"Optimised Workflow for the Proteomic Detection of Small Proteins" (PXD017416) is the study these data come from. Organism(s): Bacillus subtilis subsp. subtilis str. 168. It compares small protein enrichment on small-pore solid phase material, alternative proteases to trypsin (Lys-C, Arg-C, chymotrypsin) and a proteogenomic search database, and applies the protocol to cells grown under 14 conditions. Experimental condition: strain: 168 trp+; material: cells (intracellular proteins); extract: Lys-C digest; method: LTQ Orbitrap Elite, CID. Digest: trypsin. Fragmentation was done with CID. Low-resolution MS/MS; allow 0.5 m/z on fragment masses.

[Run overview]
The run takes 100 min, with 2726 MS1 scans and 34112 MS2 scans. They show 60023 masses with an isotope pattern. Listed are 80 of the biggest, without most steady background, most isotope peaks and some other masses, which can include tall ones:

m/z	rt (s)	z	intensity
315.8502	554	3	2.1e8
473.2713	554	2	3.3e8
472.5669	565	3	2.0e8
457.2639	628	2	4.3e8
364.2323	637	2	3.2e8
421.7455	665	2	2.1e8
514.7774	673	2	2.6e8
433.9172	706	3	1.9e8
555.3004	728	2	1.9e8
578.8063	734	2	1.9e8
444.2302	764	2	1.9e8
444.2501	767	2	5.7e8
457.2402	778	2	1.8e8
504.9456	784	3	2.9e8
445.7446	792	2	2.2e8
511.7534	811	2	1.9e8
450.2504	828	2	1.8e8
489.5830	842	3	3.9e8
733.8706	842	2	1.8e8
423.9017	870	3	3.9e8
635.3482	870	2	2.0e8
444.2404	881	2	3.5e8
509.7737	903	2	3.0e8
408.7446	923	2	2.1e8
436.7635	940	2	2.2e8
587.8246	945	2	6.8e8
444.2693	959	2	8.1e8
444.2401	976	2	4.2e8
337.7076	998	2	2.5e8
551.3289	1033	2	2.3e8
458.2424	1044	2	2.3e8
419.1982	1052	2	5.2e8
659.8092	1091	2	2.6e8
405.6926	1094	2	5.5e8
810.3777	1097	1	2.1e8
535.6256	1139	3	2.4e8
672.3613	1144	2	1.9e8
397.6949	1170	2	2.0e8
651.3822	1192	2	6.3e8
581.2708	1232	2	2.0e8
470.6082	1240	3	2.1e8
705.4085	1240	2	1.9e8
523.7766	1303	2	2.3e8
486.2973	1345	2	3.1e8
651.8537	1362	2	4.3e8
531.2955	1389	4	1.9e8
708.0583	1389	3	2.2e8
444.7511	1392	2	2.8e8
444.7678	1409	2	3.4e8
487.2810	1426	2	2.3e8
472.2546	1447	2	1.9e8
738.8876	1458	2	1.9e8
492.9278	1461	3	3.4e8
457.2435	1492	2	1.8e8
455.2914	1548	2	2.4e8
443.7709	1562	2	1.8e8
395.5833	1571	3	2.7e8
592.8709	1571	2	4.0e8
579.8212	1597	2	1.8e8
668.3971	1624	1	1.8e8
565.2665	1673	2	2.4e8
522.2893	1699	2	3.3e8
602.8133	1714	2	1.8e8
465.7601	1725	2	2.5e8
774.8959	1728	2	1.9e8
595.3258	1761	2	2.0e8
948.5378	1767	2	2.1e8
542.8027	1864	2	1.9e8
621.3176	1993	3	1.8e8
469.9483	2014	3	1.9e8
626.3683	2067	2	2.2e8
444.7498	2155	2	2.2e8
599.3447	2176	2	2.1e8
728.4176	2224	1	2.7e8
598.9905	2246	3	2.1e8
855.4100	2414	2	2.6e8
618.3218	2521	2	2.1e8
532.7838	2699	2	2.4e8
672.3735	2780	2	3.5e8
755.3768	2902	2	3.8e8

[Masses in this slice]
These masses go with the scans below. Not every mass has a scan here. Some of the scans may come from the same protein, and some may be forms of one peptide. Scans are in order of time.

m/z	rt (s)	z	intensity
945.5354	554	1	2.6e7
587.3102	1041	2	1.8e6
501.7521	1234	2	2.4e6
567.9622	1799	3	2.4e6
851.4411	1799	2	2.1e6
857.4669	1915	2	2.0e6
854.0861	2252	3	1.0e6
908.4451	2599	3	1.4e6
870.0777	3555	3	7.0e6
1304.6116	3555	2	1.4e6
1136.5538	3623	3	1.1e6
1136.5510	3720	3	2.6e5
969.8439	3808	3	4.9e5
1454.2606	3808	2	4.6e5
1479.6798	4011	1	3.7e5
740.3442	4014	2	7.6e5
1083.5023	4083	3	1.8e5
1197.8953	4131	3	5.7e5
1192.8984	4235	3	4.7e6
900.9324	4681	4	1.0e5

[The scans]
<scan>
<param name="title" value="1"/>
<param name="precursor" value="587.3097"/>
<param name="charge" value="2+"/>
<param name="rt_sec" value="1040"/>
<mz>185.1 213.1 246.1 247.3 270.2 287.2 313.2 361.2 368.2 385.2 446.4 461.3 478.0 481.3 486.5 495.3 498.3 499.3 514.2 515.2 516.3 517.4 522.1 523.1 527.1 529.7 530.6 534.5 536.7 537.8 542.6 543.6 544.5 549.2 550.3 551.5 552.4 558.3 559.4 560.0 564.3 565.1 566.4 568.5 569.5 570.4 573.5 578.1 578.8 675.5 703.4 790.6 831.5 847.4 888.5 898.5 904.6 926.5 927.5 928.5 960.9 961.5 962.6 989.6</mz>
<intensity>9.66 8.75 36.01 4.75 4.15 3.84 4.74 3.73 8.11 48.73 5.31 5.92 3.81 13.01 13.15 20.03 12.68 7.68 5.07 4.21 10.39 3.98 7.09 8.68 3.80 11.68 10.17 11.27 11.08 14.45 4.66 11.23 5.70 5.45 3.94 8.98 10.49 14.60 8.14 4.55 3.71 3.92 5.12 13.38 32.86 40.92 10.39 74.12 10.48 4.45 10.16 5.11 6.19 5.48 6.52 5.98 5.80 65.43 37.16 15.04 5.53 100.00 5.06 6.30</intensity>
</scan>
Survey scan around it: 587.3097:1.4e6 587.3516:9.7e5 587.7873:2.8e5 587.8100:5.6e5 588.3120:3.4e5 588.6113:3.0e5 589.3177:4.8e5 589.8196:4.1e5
Assigned peaks: 446.4 y4, 675.5 y7, 790.6 y8, 847.4 y9, 904.6 y10, 961.5 y11, 537.8 y12++, 213.1 b2, 270.2 b3, 898.5 b11, 185.1 a2, 481.3 b6-H2O or y11++, 578.1 parent-H2O++, 962.6 y11 isotope
Rank 1: VIGGGDSAAAVEK, probability 0.99

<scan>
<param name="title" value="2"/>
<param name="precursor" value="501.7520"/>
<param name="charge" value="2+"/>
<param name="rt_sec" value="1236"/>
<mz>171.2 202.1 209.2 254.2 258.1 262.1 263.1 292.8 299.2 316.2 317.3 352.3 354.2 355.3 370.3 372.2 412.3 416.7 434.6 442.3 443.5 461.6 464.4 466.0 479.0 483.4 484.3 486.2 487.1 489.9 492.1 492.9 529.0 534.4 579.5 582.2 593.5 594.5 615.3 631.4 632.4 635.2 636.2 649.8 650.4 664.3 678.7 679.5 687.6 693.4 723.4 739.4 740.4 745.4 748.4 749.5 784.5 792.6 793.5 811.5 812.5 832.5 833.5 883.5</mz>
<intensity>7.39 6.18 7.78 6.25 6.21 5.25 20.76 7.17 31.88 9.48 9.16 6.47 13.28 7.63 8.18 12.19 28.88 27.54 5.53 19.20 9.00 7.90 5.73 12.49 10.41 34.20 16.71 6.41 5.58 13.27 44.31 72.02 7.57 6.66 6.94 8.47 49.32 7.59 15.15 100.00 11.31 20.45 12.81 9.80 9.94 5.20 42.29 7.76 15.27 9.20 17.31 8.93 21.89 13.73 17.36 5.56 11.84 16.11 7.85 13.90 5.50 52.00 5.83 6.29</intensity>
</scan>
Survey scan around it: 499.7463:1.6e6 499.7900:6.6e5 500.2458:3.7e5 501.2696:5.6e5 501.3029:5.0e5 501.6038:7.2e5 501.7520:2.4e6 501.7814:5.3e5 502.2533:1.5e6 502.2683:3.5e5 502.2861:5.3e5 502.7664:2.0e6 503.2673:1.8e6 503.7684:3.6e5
Assigned peaks: 263.1 y2, 534.4 y4, 631.4 y5, 316.2 y5++, 745.4 y6, 832.5 y7, 416.7 y7++, 171.2 b2, 258.1 b3, 372.2 b4, 740.4 b7, 354.2 b4-H2O, 723.4 b7-NH3, 492.9 parent-H2O++, 632.4 y5 isotope, 833.5 y7 isotope
Rank 1: AVSNPDRPF, probability 0.99

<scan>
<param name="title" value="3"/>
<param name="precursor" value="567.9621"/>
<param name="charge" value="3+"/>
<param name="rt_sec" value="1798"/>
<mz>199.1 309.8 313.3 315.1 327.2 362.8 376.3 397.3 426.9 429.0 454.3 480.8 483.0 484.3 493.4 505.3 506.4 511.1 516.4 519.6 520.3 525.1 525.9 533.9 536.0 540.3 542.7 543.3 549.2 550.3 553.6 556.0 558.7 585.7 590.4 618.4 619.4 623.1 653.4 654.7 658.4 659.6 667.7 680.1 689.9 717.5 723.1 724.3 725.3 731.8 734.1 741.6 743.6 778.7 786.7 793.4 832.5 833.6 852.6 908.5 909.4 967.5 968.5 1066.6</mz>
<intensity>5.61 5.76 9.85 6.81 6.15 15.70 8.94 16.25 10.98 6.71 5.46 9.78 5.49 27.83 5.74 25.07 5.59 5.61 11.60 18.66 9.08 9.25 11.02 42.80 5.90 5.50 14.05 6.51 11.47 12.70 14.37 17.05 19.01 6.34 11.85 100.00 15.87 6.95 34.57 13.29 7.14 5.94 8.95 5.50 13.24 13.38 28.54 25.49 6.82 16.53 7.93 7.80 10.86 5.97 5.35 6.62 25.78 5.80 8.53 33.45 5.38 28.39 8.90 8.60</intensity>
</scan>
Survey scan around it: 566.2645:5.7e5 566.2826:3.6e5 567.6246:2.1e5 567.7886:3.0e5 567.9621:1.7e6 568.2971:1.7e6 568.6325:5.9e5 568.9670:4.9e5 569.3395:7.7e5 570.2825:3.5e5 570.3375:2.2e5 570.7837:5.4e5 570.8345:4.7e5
Assigned peaks: 376.3 y4, 505.3 y5, 618.4 y6, 309.8 y6++, 717.5 y7, 832.5 y8, 480.8 y9++, 516.4 y10++, 743.6 y15++, 525.1 y16+++, 493.4 b10++, 542.7 b11++, 199.1 b2-H2O, 327.2 b4-H2O, 540.3 b6-H2O, 653.4 b7-H2O, 362.8 b8-H2O++, 426.9 b9-H2O++, 967.5 b10-H2O, 1066.6 b11-H2O, 533.9 b11-H2O++, 590.4 b12-H2O++, 734.1 b15-H2O++, 484.3 b10-H2O++ or b5-NH3, 506.4 y5 isotope, 619.4 y6 isotope, 833.6 y8 isotope, 968.5 b10-H2O isotope
Rank 1: ESAGRGIAQDVLEASAK, probability 0.99

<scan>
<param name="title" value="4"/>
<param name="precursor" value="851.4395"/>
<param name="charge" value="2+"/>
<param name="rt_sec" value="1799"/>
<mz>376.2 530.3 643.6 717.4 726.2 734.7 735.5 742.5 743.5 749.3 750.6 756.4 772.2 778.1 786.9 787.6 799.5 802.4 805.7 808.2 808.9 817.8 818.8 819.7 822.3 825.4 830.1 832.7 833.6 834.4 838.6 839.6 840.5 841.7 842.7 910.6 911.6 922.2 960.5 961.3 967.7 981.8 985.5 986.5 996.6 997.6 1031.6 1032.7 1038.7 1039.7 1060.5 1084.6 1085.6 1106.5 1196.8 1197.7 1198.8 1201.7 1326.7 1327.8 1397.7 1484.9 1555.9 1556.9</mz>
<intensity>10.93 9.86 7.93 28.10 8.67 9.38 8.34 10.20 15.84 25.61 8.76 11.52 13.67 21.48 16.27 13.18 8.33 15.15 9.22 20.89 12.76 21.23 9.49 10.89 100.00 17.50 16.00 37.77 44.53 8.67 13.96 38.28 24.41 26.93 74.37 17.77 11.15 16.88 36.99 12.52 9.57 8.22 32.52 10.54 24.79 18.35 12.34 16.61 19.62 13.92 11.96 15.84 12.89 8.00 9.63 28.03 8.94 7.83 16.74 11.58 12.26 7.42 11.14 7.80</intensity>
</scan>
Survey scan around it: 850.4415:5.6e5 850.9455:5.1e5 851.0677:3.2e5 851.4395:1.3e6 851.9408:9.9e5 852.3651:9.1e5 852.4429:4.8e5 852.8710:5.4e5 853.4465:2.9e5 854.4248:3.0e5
The same neutral mass as scan 3, at another charge and at about the same time. The peaks in common include that scan's y4, y7, y8 and y15++.
Assigned peaks: 376.2 y4, 717.4 y7, 832.7 y8, 960.5 y9, 1031.6 y10, 1201.7 y12, 743.5 y15++, 786.9 y16++, 742.5 b8, 985.5 b10, 1084.6 b11, 1197.7 b12, 1326.7 b13, 1397.7 b14, 1484.9 b15, 1555.9 b16, 530.3 a6, 643.6 a7, 842.7 parent-H2O++, 986.5 b10 isotope, 1085.6 b11 isotope, 1198.8 b12 isotope, 1327.8 b13 isotope, 1556.9 b16 isotope
Rank 1: ESAGRGIAQDVLEASAK, probability 0.99

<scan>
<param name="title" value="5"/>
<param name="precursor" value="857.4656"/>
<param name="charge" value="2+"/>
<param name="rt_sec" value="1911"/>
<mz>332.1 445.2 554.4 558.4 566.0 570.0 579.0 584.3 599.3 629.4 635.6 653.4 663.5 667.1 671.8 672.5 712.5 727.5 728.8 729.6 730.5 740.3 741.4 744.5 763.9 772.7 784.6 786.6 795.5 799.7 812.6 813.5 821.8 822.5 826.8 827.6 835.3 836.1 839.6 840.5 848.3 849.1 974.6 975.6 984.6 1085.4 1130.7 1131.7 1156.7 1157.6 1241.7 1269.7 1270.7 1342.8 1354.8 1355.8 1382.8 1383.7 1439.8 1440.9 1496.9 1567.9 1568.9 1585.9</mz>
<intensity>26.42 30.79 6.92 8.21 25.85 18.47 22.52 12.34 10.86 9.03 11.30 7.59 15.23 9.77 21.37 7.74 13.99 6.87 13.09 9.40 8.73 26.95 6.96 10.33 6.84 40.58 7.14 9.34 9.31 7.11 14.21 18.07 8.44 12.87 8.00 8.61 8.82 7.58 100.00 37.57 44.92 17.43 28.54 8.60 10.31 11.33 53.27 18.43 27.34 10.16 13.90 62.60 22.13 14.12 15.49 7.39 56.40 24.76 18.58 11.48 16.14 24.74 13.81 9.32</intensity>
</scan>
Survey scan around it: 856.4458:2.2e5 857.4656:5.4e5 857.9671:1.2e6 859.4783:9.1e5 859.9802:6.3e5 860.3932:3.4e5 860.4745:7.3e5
Against scan 2, this peptide measures about 711.43 Da heavier. The peaks in common include scan 2's b7. Moved by the same mass, divided by the ion's charge: that scan's y2 to 974.6 (y10 here), y5 to 1342.8 (y13 here), y7++ to 772.7 (y15++ here).
Assigned peaks: 332.1 y4, 445.2 y5, 558.4 y6, 629.4 y7, 730.5 y8, 974.6 y10, 1130.7 y11, 566.0 y11++, 1342.8 y13, 772.7 y15++, 584.3 b6, 740.3 b7, 984.6 b9, 1156.7 b11, 579.0 b11++, 1269.7 b12, 635.6 b12++, 1382.8 b13, 1439.8 b14, 1496.9 b15, 1567.9 b16, 784.6 b16++, 1241.7 a12, 1354.8 a13, 712.5 y8-H2O or a7, 848.3 parent-H2O++, 741.4 b7 isotope, 975.6 y10 isotope, 1131.7 y11 isotope, 1157.6 b11 isotope, 1270.7 b12 isotope, 1383.7 b13 isotope, 1440.9 b14 isotope, 1568.9 b16 isotope
Rank 1: AVSNPDRPFTAIIGGAK, probability 0.99

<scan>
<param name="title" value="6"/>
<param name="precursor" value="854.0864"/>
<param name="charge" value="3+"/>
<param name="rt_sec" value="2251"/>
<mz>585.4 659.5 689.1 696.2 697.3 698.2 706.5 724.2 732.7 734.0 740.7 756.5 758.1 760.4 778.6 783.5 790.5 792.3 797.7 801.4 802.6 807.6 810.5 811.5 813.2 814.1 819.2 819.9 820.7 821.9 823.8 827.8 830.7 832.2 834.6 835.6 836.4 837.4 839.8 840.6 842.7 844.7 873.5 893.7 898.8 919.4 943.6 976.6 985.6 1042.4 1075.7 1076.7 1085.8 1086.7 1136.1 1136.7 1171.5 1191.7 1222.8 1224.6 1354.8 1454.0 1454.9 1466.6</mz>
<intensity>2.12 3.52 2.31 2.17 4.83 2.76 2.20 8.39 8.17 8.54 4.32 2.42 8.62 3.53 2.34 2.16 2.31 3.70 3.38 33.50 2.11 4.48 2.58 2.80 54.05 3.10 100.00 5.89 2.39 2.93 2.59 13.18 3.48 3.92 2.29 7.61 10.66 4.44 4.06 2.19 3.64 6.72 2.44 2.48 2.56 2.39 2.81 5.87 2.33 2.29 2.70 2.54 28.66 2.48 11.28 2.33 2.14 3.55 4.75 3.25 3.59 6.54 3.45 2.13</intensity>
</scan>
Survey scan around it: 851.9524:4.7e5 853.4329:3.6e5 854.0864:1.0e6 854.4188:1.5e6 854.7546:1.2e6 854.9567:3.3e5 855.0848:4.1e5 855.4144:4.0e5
Assigned peaks: nothing assigned
Rank 1: unidentified

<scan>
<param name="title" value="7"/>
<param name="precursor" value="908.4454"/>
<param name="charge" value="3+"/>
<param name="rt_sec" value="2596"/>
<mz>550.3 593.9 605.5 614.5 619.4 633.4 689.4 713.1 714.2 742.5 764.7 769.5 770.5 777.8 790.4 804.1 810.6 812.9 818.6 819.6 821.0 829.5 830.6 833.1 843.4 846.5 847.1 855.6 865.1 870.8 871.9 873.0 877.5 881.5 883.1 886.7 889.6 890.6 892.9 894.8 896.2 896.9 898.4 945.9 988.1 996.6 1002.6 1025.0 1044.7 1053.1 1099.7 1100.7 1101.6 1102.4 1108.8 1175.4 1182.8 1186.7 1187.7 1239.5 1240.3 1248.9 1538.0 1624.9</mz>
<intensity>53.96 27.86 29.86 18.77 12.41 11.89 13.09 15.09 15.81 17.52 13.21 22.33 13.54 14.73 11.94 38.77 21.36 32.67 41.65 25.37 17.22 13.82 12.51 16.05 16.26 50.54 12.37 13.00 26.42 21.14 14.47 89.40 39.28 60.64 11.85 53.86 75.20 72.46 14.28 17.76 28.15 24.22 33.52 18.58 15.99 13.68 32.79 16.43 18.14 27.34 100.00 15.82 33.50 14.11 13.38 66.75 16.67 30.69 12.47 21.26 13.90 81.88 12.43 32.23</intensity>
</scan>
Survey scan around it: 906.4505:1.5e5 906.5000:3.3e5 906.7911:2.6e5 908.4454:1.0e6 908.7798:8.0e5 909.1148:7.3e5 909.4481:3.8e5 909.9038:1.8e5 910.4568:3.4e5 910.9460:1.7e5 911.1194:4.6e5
Assigned peaks: 619.4 y5, 846.5 y7, 1002.6 y9, 1099.7 y10, 550.3 y10++, 1186.7 y11, 593.9 y11++, 886.7 y16++, 1101.6 y20++, 1175.4 y21++, 1248.9 y22++, 833.1 y22+++, 1108.8 b9, 769.5 b13++, 1624.9 b14, 812.9 b14++, 996.6 b18++, 1053.1 b19++, 829.5 y7-NH3, 804.1 b14-H2O++, 1100.7 y10 isotope, 1187.7 y11 isotope
Rank 1: INFFDTTLRDGEQSPGVNLNTQEK, probability 0.99

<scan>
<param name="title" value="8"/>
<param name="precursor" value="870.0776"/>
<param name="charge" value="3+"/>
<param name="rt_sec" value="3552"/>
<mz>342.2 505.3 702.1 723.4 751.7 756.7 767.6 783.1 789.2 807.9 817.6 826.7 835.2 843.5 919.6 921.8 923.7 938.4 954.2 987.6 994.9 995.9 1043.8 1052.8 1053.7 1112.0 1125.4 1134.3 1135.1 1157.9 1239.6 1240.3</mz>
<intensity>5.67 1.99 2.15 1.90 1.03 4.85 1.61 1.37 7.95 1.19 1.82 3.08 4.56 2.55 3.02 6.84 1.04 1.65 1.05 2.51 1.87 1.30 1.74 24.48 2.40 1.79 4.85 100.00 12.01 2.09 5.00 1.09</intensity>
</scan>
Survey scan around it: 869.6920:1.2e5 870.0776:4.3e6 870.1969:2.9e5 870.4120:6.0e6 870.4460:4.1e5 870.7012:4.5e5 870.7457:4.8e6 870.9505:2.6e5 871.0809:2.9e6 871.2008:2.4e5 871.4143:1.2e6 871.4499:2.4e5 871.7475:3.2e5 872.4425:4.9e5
Assigned peaks: 342.2 y3, 843.5 b14++, 921.8 b15++, 1052.8 b17++, 1134.3 b18++, 756.7 b18+++, 826.7 b20+++, 987.6 a8
Rank 1: ENMERPEELEDELARFDYPIL, probability 0.90

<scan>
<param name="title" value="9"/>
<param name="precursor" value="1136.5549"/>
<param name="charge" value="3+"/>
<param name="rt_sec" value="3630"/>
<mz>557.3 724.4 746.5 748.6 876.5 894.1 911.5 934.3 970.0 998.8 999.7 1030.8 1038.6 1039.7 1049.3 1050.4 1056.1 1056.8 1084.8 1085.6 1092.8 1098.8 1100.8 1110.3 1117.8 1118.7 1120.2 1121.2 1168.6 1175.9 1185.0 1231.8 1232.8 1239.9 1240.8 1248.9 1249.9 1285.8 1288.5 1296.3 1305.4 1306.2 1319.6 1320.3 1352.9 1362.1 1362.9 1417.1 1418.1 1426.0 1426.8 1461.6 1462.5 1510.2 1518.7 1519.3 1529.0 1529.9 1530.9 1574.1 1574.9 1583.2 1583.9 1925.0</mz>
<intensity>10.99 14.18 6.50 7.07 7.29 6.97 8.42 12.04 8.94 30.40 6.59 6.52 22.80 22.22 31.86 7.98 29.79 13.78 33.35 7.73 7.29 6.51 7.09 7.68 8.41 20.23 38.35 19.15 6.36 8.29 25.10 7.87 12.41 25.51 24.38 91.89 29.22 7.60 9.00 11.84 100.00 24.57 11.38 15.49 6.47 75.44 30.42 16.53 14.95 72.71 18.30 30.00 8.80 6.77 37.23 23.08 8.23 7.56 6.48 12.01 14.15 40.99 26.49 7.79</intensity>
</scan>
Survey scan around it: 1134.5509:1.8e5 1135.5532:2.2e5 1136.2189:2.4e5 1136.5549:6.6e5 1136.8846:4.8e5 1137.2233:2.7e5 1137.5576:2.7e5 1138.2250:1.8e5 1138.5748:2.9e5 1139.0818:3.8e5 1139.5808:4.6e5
Assigned peaks: 748.6 y12++, 934.3 y16++, 970.0 y17++, 998.8 y18++, 1084.8 y20++, 1120.2 y21++, 1185.0 y22++, 1248.9 y23++, 1305.4 y24++, 1362.1 y25++, 1426.0 y26++, 1461.6 y27++, 1518.7 y28++, 1583.2 y29++, 1056.1 y29+++, 1098.8 y30+++, 557.3 b5, 1296.3 y24-H2O++, 1285.8 b25-H2O++, 1049.3 y19++ or b21++, 1574.1 b29++ or y29-H2O++
Rank 1: NQENAELIQEAATGAGSVEAIYNTLERC[+57.0215]IDK, probability 0.65; alternatively NQENAQLIQEAATGAGSVEAIYNTLERC[+57.0215]IDK with an M+1 precursor, probability 0.35
Another sequence also explains some of the peaks.

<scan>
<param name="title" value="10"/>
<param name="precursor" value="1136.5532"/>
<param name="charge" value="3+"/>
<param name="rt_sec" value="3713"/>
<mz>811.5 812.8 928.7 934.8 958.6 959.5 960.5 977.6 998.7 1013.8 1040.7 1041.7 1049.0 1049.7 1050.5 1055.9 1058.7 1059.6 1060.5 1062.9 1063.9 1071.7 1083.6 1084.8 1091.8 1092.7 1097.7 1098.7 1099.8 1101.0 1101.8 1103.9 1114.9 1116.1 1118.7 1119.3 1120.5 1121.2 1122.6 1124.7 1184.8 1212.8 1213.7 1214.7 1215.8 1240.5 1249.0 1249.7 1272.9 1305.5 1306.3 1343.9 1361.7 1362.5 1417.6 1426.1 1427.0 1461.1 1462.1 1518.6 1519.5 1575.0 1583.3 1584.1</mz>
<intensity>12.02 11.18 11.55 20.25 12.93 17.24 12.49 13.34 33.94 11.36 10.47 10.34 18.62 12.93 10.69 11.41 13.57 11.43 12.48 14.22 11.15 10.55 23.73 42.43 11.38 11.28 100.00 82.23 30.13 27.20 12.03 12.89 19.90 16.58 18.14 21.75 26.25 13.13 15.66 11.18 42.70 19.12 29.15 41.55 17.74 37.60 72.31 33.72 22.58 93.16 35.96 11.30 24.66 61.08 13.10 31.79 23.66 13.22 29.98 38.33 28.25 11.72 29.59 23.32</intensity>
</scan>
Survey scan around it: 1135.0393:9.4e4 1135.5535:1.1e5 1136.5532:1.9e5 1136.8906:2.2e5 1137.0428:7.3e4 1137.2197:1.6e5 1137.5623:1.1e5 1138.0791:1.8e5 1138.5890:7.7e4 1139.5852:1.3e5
Assigned peaks: 934.8 y16++, 998.7 y18++, 1084.8 y20++, 1184.8 y22++, 1249.0 y23++, 1305.5 y24++, 1361.7 y25++, 1426.1 y26++, 1462.1 y27++, 1518.6 y28++, 1583.3 y29++, 1240.5 b11, 1049.0 y19++ or b21++
Rank 1: NQENAELIQEAATGAGSVEAIYNTLERC[+57.0215]IDK, probability 0.90

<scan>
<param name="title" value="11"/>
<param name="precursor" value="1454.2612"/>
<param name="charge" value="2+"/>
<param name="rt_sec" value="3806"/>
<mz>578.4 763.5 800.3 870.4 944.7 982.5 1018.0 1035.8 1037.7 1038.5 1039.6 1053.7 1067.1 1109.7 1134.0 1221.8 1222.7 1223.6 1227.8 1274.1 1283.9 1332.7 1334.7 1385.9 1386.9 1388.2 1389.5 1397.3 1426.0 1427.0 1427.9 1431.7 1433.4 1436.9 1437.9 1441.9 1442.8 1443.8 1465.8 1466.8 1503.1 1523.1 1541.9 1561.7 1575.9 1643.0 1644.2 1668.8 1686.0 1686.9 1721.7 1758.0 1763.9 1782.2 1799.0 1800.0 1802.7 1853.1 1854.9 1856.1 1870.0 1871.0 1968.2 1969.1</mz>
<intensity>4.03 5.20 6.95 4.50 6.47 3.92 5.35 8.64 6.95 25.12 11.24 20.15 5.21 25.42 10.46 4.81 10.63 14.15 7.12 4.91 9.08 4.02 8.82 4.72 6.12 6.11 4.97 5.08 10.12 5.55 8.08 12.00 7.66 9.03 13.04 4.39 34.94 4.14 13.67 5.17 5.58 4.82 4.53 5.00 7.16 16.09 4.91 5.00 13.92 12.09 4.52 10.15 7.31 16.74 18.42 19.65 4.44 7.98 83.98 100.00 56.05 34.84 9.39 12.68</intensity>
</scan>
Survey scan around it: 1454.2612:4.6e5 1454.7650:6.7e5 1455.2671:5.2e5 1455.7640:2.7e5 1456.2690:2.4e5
Assigned peaks: 578.4 y5, 870.4 y7, 1038.5 y9, 1109.7 y10, 1222.7 y11, 1385.9 y12, 1442.8 y13, 1541.9 y14, 1643.0 y15, 1758.0 y16, 1854.9 y17, 1968.2 y18, 1053.7 b11, 1465.8 b15, 1523.1 b16, 1686.0 b17, 1799.0 b18, 1870.0 b19, 1035.8 b11-H2O, 1668.8 b17-NH3, 1853.1 b19-NH3, 1437.9 a15, 1039.6 y9 isotope, 1443.8 y13 isotope, 1466.8 b15 isotope, 1644.2 y15 isotope, 1686.9 b17 isotope, 1800.0 b18 isotope, 1856.1 y17 isotope, 1871.0 b19 isotope, 1969.1 y18 isotope
Rank 1: VIDAGASVINLPDTVGYLAPAEYGNIFK, probability 0.90

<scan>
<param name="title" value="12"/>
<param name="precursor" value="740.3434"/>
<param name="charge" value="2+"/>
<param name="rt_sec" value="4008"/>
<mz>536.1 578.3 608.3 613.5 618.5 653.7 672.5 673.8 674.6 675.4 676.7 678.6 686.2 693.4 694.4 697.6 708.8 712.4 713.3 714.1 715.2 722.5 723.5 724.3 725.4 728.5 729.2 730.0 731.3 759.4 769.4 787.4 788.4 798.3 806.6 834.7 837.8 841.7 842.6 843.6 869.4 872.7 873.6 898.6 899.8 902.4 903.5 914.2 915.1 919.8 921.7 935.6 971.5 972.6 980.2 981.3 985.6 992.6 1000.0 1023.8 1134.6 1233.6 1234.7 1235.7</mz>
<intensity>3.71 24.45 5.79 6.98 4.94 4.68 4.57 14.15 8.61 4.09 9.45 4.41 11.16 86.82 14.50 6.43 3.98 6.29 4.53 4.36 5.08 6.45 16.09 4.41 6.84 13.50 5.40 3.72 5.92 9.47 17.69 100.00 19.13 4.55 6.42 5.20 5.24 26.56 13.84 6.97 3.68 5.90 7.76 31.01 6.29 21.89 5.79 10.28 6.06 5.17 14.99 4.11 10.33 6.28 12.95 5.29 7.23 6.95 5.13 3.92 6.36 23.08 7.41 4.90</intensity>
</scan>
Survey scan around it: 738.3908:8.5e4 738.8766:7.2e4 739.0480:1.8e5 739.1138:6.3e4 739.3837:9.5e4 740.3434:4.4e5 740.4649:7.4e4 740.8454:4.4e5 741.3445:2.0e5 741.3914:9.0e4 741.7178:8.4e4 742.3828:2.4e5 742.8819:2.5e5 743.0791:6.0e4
Assigned peaks: 578.3 y5, 693.4 y6, 992.6 y8, 787.4 b6, 902.4 b7, 1233.6 b10, 769.4 b6-H2O, 759.4 a6, 971.5 a8, 694.4 y6 isotope, 903.5 b7 isotope, 1234.7 b10 isotope
Rank 1: WATEWIDPSFLD, probability 0.99

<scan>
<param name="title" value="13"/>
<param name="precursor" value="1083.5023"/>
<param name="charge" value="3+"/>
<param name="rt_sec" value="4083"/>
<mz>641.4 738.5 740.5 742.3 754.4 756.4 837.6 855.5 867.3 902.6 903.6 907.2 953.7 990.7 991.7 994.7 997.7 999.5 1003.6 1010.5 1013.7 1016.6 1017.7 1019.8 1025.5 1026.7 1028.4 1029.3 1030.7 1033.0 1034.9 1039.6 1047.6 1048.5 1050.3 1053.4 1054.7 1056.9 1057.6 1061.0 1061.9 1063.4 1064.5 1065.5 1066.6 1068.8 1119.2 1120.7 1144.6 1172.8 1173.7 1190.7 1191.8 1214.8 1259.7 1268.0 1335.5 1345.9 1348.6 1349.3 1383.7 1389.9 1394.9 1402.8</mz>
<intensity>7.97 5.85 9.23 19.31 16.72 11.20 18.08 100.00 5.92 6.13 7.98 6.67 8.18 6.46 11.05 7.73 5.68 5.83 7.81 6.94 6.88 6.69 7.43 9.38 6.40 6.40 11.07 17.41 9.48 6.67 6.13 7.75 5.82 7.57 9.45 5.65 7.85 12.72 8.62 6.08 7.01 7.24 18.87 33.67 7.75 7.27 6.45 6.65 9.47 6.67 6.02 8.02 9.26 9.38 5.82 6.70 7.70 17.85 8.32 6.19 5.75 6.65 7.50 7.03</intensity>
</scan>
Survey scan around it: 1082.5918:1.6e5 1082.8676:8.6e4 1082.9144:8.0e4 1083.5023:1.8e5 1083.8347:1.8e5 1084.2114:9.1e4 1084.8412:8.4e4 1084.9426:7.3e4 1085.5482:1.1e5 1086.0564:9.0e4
Assigned peaks: 991.7 y9, 902.6 b8, 1016.6 b9, 1144.6 b10, 1065.5 b19++, 1214.8 b22-H2O++ or y22-H2O++
Rank 1: MSDLLQDVNQQLDQTANTLESTDQDIANQ, probability 0.60; alternatively something unlisted, probability 0.40

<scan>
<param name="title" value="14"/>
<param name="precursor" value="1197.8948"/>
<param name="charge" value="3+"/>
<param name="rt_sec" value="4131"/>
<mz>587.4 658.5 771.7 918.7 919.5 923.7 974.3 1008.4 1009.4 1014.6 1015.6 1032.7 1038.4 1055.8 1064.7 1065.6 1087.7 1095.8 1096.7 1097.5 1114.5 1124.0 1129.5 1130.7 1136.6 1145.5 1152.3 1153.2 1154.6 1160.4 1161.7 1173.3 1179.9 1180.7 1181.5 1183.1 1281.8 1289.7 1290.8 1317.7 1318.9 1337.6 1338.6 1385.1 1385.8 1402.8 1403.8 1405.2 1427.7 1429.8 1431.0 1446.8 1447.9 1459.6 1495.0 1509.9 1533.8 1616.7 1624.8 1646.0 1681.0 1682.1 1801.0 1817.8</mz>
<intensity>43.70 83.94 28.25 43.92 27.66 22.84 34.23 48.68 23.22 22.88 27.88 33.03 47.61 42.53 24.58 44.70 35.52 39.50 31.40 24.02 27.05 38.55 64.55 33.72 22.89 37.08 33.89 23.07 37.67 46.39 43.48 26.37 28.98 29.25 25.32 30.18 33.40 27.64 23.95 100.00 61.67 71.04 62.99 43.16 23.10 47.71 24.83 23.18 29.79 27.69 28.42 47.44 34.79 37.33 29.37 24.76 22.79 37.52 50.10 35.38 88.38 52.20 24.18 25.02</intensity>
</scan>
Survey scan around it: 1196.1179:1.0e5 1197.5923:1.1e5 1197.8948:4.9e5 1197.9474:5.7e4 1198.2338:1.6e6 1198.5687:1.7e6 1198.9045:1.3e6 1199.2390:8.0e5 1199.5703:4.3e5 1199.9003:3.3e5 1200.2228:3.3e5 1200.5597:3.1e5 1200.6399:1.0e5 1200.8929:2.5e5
Assigned peaks: 587.4 y5, 658.5 y6, 771.7 y7, 1014.6 y9, 1129.5 y10, 1317.7 y12, 1446.8 y13, 974.3 y18++, 1038.4 y19++, 1337.6 y24++, 918.7 b8, 1032.7 b9, 1289.7 b23++, 1681.0 b30++, 1429.8 y13-NH3, 1015.6 b9-NH3, 1064.7 b19-H2O++, 919.5 b8 isotope, 1318.9 y12 isotope, 1447.9 y13 isotope
Rank 1: M[+15.9949]SDLLQDVNQQLDQTAN[+0.9840]TLESTDQDIANQIRG, probability 0.35; alternatively M[+15.9949]SDLLQDVNQQLDQ[+0.9840]TANTLESTDQDIANQIRG, probability 0.30; alternatively M[+15.9949]SDLLQDVNQQ[+0.9840]LDQTANTLESTDQDIANQIRG, probability 0.05; alternatively M[+15.9949]SDLLQDVNQ[+0.9840]QLDQTANTLESTDQDIANQIRG, probability 0.05; alternatively something unlisted, probability 0.25
Same sequence; the site is what is uncertain.

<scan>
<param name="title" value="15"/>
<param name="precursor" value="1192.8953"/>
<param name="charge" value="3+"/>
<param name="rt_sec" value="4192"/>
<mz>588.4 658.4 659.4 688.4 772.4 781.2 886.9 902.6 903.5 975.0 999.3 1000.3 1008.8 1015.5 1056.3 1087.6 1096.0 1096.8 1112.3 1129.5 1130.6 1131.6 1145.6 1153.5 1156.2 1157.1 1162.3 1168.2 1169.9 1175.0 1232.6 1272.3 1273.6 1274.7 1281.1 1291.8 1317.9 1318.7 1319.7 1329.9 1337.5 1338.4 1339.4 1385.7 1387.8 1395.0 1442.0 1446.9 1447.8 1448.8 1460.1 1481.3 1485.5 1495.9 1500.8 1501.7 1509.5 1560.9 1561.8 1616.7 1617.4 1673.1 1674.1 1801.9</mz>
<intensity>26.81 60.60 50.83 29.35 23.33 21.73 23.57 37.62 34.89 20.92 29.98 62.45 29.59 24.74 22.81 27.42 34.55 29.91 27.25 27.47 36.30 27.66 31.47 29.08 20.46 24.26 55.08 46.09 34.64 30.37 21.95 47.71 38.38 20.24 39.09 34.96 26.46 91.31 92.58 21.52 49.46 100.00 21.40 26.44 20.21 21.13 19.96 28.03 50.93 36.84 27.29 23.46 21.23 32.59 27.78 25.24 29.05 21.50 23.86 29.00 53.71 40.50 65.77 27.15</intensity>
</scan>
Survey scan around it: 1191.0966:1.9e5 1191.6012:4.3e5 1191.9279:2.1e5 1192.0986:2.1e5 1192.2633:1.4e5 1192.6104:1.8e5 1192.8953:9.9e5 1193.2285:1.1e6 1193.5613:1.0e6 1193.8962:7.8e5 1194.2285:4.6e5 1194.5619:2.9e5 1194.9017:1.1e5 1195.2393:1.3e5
Assigned peaks: 588.4 y5, 772.4 y7, 1232.6 y11, 1319.7 y12, 1561.8 y14, 975.0 y18++, 1096.8 y20++, 1153.5 y21++, 1338.4 y24++, 1387.8 y25++, 1509.5 y27++, 688.4 b6, 902.6 b8, 1385.7 b12, 1500.8 b13, 1008.8 b18++, 1129.5 b20++, 1460.1 b26++, 1616.7 b29++, 1673.1 b30++, 1087.6 y20-H2O++, 1056.3 b19-H2O++, 1272.3 b23-H2O++ or y23-H2O++, 1281.1 y23++ or b23++, 1501.7 b13 isotope
Rank 1: MSDLLQDVNQQLDQTANTLESTDQ[+0.9840]DIANQ[+0.9840]IRG, probability 0.15; alternatively MSDLLQDVNQQLDQTANTLESTDQ[+0.9840]DIAN[+0.9840]QIRG, probability 0.10; alternatively MSDLLQDVNQ[+0.9840]QLDQTANTLESTDQ[+0.9840]DIANQIRG, probability 0.10; alternatively MSDLLQDVNQ[+0.9840]QLDQTANTLESTDQDIANQ[+0.9840]IRG, probability 0.10; alternatively something unlisted, probability 0.55
Same sequence; the site is what is uncertain.

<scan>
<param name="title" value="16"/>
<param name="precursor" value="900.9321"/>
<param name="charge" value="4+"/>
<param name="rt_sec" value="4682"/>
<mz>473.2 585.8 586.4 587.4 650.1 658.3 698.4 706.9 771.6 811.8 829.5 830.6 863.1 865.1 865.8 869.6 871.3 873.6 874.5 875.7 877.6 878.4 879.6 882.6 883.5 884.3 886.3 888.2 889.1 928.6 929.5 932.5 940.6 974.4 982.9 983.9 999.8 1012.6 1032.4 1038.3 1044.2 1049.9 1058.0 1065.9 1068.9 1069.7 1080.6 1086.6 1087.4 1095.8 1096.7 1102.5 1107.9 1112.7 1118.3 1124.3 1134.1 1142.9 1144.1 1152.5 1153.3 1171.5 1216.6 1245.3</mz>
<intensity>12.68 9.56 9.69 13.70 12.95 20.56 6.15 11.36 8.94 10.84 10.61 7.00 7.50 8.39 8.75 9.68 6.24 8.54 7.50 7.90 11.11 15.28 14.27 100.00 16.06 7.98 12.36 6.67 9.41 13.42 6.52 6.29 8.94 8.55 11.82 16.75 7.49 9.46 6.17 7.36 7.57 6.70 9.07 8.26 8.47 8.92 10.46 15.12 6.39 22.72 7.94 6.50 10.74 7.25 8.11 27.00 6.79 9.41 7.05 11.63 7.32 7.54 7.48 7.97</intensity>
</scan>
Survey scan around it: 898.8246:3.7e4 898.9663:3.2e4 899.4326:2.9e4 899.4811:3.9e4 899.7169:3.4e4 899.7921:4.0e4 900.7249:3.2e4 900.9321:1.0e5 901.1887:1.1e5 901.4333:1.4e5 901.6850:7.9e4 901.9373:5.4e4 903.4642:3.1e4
Assigned peaks: 587.4 y5, 658.3 y6, 771.6 y7, 888.2 y16++, 974.4 y18++, 1038.3 y19++, 1095.8 y20++, 586.4 b5, 829.5 b7, 928.6 b8, 1012.6 b18-H2O++, 473.2 b4 or y4, 1152.5 b10-H2O or y21++, 830.6 b7 isotope, 929.5 b8 isotope
Rank 1: [+26.0157]-MSDLLQDVNQQLDQTANTLESTDQDIANQIRG, probability 0.30; alternatively something unlisted, probability 0.70

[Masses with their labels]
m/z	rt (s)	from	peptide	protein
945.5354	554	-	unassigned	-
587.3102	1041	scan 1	VIGGGDSAAAVEK	pgk
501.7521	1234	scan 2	AVSNPDRPF	pgk
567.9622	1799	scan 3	ESAGRGIAQDVLEASAK	leuA
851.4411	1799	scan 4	ESAGRGIAQDVLEASAK	leuA
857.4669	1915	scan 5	AVSNPDRPFTAIIGGAK	pgk
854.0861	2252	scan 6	unassigned	-
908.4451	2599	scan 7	INFFDTTLRDGEQSPGVNLNTQEK	leuA
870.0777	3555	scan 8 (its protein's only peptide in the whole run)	ENMERPEELEDELARFDYPIL	yqzL (rests on one peptide)
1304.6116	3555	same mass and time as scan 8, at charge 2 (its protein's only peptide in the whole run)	ENMERPEELEDELARFDYPIL	yqzL (rests on one peptide)
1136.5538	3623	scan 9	NQENAELIQEAATGAGSVEAIYNTLERC[+57.0215]IDK (uncertain)	leuA (or a close relative), if the peptide is right
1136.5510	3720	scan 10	NQENAELIQEAATGAGSVEAIYNTLERC[+57.0215]IDK	leuA (or a close relative)
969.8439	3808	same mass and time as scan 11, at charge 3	VIDAGASVINLPDTVGYLAPAEYGNIFK	leuA
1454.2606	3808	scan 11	VIDAGASVINLPDTVGYLAPAEYGNIFK	leuA
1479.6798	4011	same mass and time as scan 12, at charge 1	WATEWIDPSFLD	yvaP
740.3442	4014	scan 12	WATEWIDPSFLD	yvaP
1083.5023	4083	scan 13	MSDLLQDVNQQLDQTANTLESTDQDIANQ (uncertain)	yukE, if the peptide is right
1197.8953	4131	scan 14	M[+15.9949]SDLLQDVNQQLDQTAN[+0.9840]TLESTDQDIANQIRG (only a guess)	yukE, if the peptide is right
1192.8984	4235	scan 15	MSDLLQDVNQQLDQTANTLESTDQ[+0.9840]DIANQ[+0.9840]IRG (only a guess)	yukE, if the peptide is right
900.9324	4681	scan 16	[+26.0157]-MSDLLQDVNQQLDQTANTLESTDQDIANQIRG (only a guess)	yukE, if the peptide is right

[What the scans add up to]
- Scans 1, 2 and 5: 3 peptides of Phosphoglycerate kinase (pgk, P40924). These scans cover residues 181-197 and 347-359 of its 394 residues.
- Scans 3, 4, 7, 10 and 11: 4 peptides of 2-isopropylmalate synthase (leuA, P94565). These scans cover residues 4-27, 157-184, 413-443 and 475-491 of its 518 residues. 1 of the peptides could also come from a close relative. Scan 9 may belong here too.